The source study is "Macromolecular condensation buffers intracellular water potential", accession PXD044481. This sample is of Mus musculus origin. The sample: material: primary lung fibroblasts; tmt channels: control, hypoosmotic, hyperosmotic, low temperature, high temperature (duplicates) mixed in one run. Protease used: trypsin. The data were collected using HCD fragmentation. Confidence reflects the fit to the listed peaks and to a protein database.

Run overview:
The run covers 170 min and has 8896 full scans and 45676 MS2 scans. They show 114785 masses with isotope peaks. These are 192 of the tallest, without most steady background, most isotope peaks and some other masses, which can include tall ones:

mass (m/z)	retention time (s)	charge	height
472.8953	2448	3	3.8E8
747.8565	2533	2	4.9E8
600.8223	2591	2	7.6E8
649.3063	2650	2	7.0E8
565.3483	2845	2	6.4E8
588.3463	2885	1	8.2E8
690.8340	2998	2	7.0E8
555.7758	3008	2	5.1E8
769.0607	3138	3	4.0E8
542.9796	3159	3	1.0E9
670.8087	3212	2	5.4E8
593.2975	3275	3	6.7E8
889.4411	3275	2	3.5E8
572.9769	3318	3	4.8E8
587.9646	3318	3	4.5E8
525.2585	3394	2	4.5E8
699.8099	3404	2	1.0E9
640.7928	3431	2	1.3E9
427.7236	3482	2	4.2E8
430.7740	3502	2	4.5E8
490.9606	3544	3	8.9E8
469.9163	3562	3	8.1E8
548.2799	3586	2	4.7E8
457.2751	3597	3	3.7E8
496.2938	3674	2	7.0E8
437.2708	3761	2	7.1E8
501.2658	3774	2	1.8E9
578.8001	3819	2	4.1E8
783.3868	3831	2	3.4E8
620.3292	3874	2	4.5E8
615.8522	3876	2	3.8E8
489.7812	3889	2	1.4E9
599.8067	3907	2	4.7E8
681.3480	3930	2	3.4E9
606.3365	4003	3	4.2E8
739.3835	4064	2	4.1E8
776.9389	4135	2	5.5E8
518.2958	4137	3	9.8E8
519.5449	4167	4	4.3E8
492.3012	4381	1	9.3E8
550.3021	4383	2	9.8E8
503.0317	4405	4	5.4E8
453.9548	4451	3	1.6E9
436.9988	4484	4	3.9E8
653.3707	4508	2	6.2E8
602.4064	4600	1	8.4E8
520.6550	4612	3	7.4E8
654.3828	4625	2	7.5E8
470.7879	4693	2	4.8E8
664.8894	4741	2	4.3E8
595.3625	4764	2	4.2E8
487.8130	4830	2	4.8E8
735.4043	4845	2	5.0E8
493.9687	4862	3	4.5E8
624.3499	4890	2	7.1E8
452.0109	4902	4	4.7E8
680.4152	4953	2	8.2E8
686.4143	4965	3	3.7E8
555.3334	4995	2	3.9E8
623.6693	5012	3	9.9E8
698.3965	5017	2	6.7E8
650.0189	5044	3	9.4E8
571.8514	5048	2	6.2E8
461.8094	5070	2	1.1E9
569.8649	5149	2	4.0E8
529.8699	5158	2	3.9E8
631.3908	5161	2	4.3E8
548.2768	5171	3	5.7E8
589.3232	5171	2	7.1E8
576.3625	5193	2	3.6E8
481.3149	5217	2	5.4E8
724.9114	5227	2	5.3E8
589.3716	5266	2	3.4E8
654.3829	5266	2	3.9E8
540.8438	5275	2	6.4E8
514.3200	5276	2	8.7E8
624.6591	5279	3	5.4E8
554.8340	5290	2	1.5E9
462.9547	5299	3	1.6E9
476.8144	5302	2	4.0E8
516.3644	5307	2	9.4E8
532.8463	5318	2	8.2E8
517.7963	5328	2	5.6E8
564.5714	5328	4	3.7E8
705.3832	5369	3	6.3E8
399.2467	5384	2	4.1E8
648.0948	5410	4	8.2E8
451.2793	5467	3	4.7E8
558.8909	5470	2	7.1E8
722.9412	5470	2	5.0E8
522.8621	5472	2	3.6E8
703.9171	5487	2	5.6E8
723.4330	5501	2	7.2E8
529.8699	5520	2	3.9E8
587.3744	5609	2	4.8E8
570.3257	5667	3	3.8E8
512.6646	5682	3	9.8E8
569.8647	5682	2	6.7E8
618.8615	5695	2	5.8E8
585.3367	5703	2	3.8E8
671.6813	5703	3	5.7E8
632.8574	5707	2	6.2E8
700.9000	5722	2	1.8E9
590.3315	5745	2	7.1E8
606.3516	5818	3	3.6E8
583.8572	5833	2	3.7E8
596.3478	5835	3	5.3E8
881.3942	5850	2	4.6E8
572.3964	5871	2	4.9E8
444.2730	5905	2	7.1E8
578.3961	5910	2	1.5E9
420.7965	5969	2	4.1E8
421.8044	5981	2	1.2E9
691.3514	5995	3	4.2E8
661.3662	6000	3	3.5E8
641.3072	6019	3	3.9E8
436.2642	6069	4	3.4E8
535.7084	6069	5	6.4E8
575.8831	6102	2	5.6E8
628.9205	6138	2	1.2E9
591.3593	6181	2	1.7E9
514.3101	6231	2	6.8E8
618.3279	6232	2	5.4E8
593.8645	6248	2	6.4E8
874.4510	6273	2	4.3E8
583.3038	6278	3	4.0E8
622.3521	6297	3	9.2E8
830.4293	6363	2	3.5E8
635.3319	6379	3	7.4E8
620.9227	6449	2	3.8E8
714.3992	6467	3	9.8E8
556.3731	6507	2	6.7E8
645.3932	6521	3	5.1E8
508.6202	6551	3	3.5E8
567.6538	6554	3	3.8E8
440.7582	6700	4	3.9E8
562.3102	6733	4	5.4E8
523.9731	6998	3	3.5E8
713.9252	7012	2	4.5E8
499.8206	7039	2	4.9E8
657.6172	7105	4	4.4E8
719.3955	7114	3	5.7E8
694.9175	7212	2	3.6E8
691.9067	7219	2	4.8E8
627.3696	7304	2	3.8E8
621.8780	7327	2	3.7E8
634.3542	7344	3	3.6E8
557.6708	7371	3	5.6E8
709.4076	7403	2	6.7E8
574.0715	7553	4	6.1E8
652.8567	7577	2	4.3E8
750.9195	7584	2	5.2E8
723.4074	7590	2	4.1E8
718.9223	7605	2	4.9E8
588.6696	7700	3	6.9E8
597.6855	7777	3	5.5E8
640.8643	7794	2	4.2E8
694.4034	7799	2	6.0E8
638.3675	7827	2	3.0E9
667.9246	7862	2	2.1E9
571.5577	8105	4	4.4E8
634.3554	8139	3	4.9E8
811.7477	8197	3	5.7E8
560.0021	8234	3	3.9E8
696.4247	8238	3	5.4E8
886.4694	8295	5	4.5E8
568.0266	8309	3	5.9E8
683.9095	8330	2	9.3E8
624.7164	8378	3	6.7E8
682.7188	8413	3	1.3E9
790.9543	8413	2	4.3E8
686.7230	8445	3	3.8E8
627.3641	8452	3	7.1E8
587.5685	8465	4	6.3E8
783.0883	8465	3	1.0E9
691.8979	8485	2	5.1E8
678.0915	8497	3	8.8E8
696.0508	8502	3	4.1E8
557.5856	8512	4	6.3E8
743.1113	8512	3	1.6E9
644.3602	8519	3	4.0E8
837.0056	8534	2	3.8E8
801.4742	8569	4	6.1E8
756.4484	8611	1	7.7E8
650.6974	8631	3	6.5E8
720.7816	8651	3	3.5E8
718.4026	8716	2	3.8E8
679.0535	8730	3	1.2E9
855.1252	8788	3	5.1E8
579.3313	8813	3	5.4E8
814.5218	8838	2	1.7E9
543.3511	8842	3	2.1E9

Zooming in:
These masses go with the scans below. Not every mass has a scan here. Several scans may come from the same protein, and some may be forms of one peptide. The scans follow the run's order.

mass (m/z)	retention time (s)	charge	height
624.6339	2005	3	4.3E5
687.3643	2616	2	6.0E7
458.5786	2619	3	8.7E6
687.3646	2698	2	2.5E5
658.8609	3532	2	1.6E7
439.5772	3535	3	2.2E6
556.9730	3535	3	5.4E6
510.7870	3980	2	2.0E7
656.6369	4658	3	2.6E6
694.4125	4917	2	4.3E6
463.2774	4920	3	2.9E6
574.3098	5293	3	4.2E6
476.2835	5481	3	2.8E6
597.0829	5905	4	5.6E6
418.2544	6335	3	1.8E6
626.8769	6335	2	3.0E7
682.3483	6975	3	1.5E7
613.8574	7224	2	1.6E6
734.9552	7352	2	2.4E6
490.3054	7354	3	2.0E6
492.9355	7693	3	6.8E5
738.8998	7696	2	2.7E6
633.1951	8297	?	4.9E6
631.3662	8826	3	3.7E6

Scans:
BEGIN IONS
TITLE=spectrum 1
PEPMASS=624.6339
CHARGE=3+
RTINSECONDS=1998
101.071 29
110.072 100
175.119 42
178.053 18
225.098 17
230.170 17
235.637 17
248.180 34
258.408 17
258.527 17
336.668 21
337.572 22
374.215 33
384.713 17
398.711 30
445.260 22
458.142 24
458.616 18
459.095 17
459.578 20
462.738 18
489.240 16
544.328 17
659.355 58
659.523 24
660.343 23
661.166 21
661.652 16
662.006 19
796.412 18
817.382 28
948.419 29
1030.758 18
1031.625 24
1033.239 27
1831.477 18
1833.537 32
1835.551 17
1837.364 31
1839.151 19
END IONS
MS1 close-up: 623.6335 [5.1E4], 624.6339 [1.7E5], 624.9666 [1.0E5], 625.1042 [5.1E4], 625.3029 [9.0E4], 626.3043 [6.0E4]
Best match: [TMT6plex]-QSVN[Deamidated]HQMAQEDAQR [almost certain]
Fragment annotation:
101.071,imm(Q)
110.072,imm(H)
175.119,y1
230.170,tag ion
374.215,y3
398.711,b5(2+)
445.260,b2
462.738,b6(2+)
489.240,y4
544.328,b3
659.355,b4
796.412,b5
817.382,y7
948.419,y8

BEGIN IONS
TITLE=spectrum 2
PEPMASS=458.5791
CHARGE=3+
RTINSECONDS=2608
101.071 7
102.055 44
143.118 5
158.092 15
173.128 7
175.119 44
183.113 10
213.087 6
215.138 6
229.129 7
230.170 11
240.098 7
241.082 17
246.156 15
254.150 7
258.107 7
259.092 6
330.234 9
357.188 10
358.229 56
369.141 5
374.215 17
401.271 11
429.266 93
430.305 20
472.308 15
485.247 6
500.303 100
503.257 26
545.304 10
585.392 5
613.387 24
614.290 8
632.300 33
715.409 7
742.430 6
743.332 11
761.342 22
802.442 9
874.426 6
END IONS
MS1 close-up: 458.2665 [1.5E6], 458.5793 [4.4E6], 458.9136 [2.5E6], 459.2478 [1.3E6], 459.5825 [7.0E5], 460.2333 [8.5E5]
Best match: [TMT6plex]-QAALEEEQAR [almost certain]
Fragment annotation:
101.071,imm(Q)
102.055,imm(E)
158.092,y1-NH3
175.119,y1
229.129,y2-NH3
230.170,tag ion
240.098,EQ-H2O internal
241.082,EE-H2O internal
246.156,y2
258.107,EQ internal
259.092,EE internal
330.234,a1
357.188,y3-NH3
358.229,b1
374.215,y3
401.271,a2
429.266,b2
472.308,a3
485.247,y4-H2O
500.303,b3
503.257,y4
585.392,a4
613.387,b4
614.290,y5-H2O
632.300,y5
742.430,b5
743.332,y6-H2O
761.342,y6
874.426,y7

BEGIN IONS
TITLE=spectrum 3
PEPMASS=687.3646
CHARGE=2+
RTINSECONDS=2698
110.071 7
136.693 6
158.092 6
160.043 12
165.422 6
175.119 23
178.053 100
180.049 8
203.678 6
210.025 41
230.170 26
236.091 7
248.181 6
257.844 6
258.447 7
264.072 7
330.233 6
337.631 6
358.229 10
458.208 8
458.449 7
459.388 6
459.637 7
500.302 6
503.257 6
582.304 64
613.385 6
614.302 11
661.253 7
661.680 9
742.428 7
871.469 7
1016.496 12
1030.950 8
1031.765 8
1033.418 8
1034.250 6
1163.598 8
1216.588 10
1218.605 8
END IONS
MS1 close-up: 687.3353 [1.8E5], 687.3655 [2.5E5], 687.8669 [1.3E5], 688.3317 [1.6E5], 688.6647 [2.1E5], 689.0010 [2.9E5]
The same neutral mass as scan 2, in a different charge state. Shared peaks include scan 2's b1, b3, b4, b5, y1 and y4.
Best match: [TMT6plex]-QAALEEEQAR [almost certain]
Fragment annotation:
158.092,y1-NH3
175.119,y1
230.170,tag ion
330.233,a1
358.229,b1
500.302,b3
503.257,y4
613.385,b4
742.428,b5
871.469,b6
1016.496,y9

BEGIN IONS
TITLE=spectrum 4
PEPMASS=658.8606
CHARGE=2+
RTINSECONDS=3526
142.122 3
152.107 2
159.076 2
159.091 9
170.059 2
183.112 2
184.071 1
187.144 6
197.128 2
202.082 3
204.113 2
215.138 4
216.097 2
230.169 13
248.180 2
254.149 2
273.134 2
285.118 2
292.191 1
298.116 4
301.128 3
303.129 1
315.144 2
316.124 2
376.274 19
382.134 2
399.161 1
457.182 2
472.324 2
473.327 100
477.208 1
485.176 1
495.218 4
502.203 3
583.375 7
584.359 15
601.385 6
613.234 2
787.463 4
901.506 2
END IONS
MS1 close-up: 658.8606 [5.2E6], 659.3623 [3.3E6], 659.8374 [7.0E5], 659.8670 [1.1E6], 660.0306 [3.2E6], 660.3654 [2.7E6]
Best match: LTGGSNWQPK[TMT6plex] [almost certain]
Fragment annotation:
159.076,TG internal
159.091,imm(W)
184.071,SN-H2O internal
187.144,a2
197.128,b2-H2O
202.082,SN internal
215.138,b2
216.097,TGG internal
230.169,tag ion
254.149,b3-H2O
273.134,NW-CO internal
301.128,NW internal
303.129,TGGS internal
315.144,WQ internal
316.124,GGSN internal
376.274,y1
473.327,y2
583.375,y3-H2O
584.359,y3-NH3
601.385,y3
787.463,y4
901.506,y5

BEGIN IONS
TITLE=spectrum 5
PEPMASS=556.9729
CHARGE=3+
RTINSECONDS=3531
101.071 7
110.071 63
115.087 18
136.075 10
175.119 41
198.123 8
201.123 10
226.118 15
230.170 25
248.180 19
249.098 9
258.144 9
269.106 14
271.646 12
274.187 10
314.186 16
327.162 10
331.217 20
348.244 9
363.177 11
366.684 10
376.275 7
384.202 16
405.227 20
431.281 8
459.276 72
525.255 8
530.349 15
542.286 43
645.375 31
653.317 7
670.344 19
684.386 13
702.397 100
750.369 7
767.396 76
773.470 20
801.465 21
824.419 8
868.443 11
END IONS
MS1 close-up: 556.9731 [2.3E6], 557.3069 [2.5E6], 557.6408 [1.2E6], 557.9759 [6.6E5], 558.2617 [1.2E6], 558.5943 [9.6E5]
Best match: [TMT6plex]-TQVSGVTPQHMVR [almost certain]
Fragment annotation:
101.071,imm(Q)
110.071,imm(H)
175.119,y1
198.123,PQ-CO internal
201.123,VT internal
226.118,PQ internal
230.170,tag ion
258.144,GVT internal
269.106,HM internal
271.646,y4(2+)
274.187,y2
327.162,y5-NH3(2+)
331.217,b1
363.177,PQH internal
384.202,y6(2+)
405.227,y3
431.281,a2
459.276,b2
525.255,y4-NH3
530.349,a3
542.286,y4
645.375,b4
653.317,y5-NH3
670.344,y5
684.386,b5-H2O
702.397,b5
750.369,y6-NH3
767.396,y6
773.470,a6
801.465,b6
868.443,y7

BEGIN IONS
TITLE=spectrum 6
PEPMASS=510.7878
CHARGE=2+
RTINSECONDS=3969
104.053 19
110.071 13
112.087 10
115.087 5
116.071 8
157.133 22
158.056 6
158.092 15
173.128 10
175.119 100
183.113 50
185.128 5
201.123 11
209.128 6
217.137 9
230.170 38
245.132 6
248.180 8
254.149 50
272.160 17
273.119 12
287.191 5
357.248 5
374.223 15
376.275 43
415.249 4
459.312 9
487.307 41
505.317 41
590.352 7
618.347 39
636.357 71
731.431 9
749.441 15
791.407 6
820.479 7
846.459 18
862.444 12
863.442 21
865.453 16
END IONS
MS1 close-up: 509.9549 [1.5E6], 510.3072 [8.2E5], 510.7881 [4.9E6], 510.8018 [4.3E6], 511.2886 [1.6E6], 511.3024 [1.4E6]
Best match: [TMT6plex]-GSIMLDR [almost certain]
Fragment annotation:
104.053,imm(M)
112.087,imm(R-NH3)
158.092,y1-NH3
175.119,y1
230.170,tag ion
273.119,y2-NH3
287.191,b1
374.223,b2
459.312,a3
487.307,b3
590.352,a4
618.347,b4
731.431,b5
846.459,b6

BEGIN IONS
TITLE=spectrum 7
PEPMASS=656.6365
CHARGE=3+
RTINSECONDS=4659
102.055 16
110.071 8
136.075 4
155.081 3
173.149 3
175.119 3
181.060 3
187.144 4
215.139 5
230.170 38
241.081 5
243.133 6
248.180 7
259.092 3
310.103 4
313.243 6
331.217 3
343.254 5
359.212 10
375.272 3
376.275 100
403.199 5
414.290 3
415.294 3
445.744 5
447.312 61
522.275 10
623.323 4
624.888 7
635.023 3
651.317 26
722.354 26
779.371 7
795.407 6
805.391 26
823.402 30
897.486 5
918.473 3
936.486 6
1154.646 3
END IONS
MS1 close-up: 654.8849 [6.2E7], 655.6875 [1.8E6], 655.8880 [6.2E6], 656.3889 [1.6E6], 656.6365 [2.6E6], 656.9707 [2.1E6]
Best match: unknown

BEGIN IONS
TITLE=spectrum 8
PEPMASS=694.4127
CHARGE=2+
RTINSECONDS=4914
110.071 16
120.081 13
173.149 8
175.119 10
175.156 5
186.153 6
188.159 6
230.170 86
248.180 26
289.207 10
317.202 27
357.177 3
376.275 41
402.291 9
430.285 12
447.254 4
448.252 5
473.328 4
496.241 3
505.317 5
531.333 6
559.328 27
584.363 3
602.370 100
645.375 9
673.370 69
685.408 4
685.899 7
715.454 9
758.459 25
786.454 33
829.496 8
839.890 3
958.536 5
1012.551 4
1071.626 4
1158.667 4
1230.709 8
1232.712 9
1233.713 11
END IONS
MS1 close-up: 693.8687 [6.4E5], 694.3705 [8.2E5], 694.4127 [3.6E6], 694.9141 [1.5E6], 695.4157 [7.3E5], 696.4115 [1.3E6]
Best match: [TMT6plex]-SLENIPEK[TMT6plex] [almost certain]
Fragment annotation:
230.170,tag ion
289.207,a1
317.202,b1
357.177,LEN internal
376.275,y1
402.291,a2
430.285,b2
505.317,y2
531.333,a3
559.328,b3
584.363,y3-H2O
602.370,y3
645.375,a4
673.370,b4
685.408,precursor-H2O(2+)
685.899,precursor-NH3(2+)
715.454,y4
758.459,a5
786.454,b5
829.496,y5
958.536,y6
1012.551,b7
1071.626,y7

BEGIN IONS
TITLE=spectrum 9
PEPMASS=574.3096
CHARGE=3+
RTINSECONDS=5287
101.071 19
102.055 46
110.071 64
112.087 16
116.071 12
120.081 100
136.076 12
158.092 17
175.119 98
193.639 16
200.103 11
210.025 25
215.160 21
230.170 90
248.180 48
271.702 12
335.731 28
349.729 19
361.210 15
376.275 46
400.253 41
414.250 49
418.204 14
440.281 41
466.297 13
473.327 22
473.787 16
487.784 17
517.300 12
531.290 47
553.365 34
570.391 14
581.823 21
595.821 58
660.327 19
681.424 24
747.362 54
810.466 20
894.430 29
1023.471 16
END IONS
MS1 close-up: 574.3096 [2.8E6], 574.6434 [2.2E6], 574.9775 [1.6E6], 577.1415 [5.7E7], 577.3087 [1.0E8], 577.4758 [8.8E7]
Best match: [TMT6plex]-RALQEFSELNER [almost certain]
Fragment annotation:
101.071,imm(Q)
102.055,imm(E)
112.087,imm(R-NH3)
120.081,imm(F)
158.092,y1-NH3
175.119,y1
193.639,b1(2+)
230.170,tag ion
349.729,b4(2+)
414.250,b5(2+)
418.204,y3
440.281,b2-NH3
487.784,b6(2+)
531.290,y4
553.365,b3-NH3
570.391,b3
595.821,b8(2+)
660.327,y5
681.424,b4-NH3
747.362,y6
810.466,b5-NH3
894.430,y7
1023.471,y8

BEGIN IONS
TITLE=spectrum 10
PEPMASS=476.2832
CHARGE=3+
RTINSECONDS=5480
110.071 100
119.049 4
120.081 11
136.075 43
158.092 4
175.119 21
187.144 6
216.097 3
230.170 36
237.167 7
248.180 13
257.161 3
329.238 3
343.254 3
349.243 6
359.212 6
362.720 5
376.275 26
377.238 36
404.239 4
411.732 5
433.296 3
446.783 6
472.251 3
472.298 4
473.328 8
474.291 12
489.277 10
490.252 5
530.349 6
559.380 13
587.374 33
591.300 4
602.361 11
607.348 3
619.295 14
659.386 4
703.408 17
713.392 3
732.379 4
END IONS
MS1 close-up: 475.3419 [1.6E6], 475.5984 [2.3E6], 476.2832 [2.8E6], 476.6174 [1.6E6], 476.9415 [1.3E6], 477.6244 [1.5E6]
Best match: [TMT6plex]-FPLHTINTVR [almost certain]
Fragment annotation:
110.071,imm(H)
120.081,imm(F)
158.092,y1-NH3
175.119,y1
216.097,NT internal
230.170,tag ion
257.161,y2-NH3
349.243,a1
362.720,b4(2+)
377.238,b1
404.239,b5-H2O(2+)
411.732,y7-H2O(2+)
472.251,y4-NH3
474.291,b2
489.277,y4
559.380,a3
587.374,b3
602.361,y5
703.408,y6

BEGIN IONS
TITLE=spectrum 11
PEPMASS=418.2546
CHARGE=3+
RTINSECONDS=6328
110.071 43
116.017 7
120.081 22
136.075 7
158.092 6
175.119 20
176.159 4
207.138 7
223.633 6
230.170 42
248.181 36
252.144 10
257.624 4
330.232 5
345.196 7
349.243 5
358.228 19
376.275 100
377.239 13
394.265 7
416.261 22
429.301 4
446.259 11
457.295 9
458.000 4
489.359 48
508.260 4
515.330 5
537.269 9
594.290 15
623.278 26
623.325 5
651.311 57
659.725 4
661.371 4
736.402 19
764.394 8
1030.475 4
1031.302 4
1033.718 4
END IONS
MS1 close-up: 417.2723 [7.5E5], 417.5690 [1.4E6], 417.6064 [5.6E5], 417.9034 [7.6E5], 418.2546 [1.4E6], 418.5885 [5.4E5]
Best match: [TMT6plex]-FC[Carbamidomethyl]GGLIK[TMT6plex] [highly likely]
Fragment annotation:
120.081,imm(F)
230.170,tag ion
330.232,y4(2+)
349.243,a1
376.275,y1
377.239,b1
489.359,y2
537.269,b2
594.290,b3
651.311,b4
736.402,a5
764.394,b5

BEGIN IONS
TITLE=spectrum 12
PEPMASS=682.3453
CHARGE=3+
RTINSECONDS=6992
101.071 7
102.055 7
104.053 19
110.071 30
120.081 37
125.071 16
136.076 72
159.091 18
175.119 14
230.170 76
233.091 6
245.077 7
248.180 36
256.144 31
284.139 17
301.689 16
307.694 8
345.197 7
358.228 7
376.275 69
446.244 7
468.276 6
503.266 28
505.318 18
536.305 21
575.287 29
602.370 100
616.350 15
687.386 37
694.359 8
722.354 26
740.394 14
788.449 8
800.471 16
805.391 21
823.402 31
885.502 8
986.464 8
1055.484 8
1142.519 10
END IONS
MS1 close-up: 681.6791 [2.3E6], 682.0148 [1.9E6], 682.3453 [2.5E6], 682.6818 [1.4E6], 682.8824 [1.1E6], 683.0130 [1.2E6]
Best match: [TMT6plex]-DTEFTYSSPWPEK[TMT6plex] [almost certain]
Fragment annotation:
102.055,imm(E)
120.081,imm(F)
136.076,imm(Y)
159.091,imm(W)
230.170,tag ion
256.144,PW-CO internal
284.139,PW internal
301.689,y3(2+)
345.197,b1
376.275,y1
446.244,b2
505.318,y2
575.287,b3
602.370,y3
694.359,a4
722.354,b4
788.449,y4
805.391,b5-H2O
823.402,b5
885.502,y5
986.464,b6
1055.484,b7-H2O
1142.519,b8-H2O
Likely also present: [TMT6plex]-TGDIALMDEQGFC[Carbamidomethyl]K[TMT6plex]/3 at m/z 681.68, with b3 503.266, y2 536.305, b4 616.350, b5 687.386, y4 740.394, b6 800.471

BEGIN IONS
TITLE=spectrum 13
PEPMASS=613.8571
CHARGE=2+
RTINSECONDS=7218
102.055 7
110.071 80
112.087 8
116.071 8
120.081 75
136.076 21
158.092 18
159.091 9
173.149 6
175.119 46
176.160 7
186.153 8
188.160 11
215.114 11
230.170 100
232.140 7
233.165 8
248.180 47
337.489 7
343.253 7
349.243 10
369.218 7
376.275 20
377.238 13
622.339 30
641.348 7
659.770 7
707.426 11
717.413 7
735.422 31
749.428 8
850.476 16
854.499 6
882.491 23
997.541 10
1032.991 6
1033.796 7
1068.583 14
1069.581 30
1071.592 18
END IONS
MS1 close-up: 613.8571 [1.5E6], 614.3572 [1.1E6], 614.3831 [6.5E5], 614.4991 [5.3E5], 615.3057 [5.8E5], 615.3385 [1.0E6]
Best match: [TMT6plex]-FTGSIFIGR [almost certain]
Fragment annotation:
112.087,imm(R-NH3)
120.081,imm(F)
158.092,y1-NH3
175.119,y1
215.114,y2-NH3
230.170,tag ion
232.140,y2
349.243,a1
377.238,b1
622.339,b4
707.426,a5
717.413,b5-H2O
735.422,b5
749.428,y7
850.476,y8
854.499,a6
882.491,b6

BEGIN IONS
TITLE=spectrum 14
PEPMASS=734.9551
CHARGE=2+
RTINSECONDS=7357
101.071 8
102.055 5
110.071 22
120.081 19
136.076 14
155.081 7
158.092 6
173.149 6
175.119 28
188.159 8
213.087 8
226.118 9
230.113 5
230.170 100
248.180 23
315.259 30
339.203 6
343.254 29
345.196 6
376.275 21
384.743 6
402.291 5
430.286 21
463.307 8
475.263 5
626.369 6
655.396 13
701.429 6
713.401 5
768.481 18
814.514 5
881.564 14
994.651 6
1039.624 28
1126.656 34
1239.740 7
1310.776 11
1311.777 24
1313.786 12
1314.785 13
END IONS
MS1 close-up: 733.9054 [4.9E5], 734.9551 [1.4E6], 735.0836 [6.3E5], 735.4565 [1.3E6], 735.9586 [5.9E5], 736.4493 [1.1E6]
Best match: [TMT6plex]-ISPQLLLATQR [almost certain]
Fragment annotation:
101.071,imm(Q)
158.092,y1-NH3
175.119,y1
226.118,PQ internal
230.113,TQ internal
230.170,tag ion
315.259,a1
339.203,PQL internal
343.254,b1
402.291,a2
430.286,b2
475.263,y4
655.396,b4
701.429,y6
768.481,b5
814.514,y7
881.564,b6
994.651,b7
1039.624,y9
1126.656,y10

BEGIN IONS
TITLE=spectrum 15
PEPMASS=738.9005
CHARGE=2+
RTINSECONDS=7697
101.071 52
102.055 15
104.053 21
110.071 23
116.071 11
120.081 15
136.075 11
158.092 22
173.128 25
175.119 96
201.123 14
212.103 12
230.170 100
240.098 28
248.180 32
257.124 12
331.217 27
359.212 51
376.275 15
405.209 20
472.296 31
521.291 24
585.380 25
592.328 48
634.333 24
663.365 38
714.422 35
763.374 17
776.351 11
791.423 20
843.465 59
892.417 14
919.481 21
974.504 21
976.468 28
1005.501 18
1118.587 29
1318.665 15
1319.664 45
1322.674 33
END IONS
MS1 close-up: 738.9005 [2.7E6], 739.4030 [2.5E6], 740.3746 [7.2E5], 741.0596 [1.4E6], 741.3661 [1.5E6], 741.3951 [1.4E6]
Best match: [TMT6plex]-ELLEEMQSLR [almost certain]
Fragment annotation:
101.071,imm(Q)
102.055,imm(E)
104.053,imm(M)
158.092,y1-NH3
173.128,SL-CO internal
175.119,y1
201.123,SL internal
230.170,tag ion
331.217,a1
359.212,b1
472.296,b2
585.380,b3
634.333,y5
714.422,b4
763.374,y6
843.465,b5
892.417,y7
974.504,b6
1005.501,y8
1118.587,y9

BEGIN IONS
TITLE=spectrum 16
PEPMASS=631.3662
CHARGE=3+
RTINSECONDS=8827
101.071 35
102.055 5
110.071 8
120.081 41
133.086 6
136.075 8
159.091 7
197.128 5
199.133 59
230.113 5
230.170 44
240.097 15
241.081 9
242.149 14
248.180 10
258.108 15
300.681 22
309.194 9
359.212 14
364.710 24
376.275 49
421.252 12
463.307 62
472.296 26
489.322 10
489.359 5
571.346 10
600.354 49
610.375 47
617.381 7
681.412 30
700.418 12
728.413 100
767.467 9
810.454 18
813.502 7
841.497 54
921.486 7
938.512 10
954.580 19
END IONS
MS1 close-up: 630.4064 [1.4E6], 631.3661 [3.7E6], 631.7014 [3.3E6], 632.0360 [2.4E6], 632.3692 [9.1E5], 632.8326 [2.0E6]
Best match: [TMT6plex]-ELQQLLQEAFSK[TMT6plex] [almost certain]
Fragment annotation:
101.071,imm(Q)
102.055,imm(E)
120.081,imm(F)
230.113,QE-CO internal
230.170,tag ion
240.097,QE-H2O internal
242.149,LQ internal
258.108,QE internal
359.212,b1
376.275,y1
463.307,y2
472.296,b2
600.354,b3
610.375,y3
681.412,y4
700.418,a4
728.413,b4
810.454,y5
813.502,a5
841.497,b5
921.486,y6-NH3
938.512,y6
954.580,b6

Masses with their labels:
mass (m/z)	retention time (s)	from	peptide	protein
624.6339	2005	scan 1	[TMT6plex]-QSVN[Deamidated]HQMAQEDAQR	Anxa7
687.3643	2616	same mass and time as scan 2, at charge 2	[TMT6plex]-QAALEEEQAR	Picalm
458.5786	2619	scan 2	[TMT6plex]-QAALEEEQAR	Picalm
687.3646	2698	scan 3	[TMT6plex]-QAALEEEQAR	Picalm
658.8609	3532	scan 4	LTGGSNWQPK[TMT6plex]	Picalm
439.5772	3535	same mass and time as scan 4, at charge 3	LTGGSNWQPK[TMT6plex]	Picalm
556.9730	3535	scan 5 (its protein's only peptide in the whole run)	[TMT6plex]-TQVSGVTPQHMVR	Isg20 (rests on one peptide)
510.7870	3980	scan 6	[TMT6plex]-GSIMLDR	Slc4a4
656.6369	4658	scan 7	not assigned	-
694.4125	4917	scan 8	[TMT6plex]-SLENIPEK[TMT6plex]	Rhob (or a close relative)
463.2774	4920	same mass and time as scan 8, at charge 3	[TMT6plex]-SLENIPEK[TMT6plex]	Rhob (or a close relative)
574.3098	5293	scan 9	[TMT6plex]-RALQEFSELNER	Cdc42bpb
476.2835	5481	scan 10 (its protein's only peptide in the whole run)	[TMT6plex]-FPLHTINTVR	Rhot2 (rests on one peptide)
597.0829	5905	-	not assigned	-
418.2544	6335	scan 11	[TMT6plex]-FC[Carbamidomethyl]GGLIK[TMT6plex]	Slc4a4
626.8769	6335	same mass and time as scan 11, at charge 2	[TMT6plex]-FC[Carbamidomethyl]GGLIK[TMT6plex]	Slc4a4
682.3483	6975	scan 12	[TMT6plex]-DTEFTYSSPWPEK[TMT6plex]	Xrn1
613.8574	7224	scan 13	[TMT6plex]-FTGSIFIGR	Xrn1
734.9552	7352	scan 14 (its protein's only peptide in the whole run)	[TMT6plex]-ISPQLLLATQR	Cnnm3 (rests on one peptide)
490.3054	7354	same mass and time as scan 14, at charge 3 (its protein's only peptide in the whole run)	[TMT6plex]-ISPQLLLATQR	Cnnm3 (rests on one peptide)
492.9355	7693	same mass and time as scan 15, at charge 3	[TMT6plex]-ELLEEMQSLR	Cdc42bpb
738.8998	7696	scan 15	[TMT6plex]-ELLEEMQSLR	Cdc42bpb
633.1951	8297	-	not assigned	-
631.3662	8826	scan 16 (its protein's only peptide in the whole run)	[TMT6plex]-ELQQLLQEAFSK[TMT6plex]	Marf1 (rests on one peptide)

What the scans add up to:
- Scans 2, 3 and 4: 2 peptides of Phosphatidylinositol-binding clathrin assembly protein (Picalm, Q7M6Y3). These scans cover residues 325-334 and 572-581 of its 660 residues.
- Scans 6 and 11: 2 peptides of Electrogenic sodium bicarbonate cotransporter 1 (Slc4a4, O88343). These scans cover residues 168-174 and 442-448 of its 1079 residues.
- Scans 9 and 15: 2 peptides of Serine/threonine-protein kinase MRCK beta (Cdc42bpb, Q7TT50). These scans cover residues 572-583 and 920-929 of its 1713 residues.
- Scans 12 and 13: 2 peptides of 5'-3' exoribonuclease 1 (Xrn1, P97789). These scans cover residues 606-618 and 931-939 of its 1719 residues.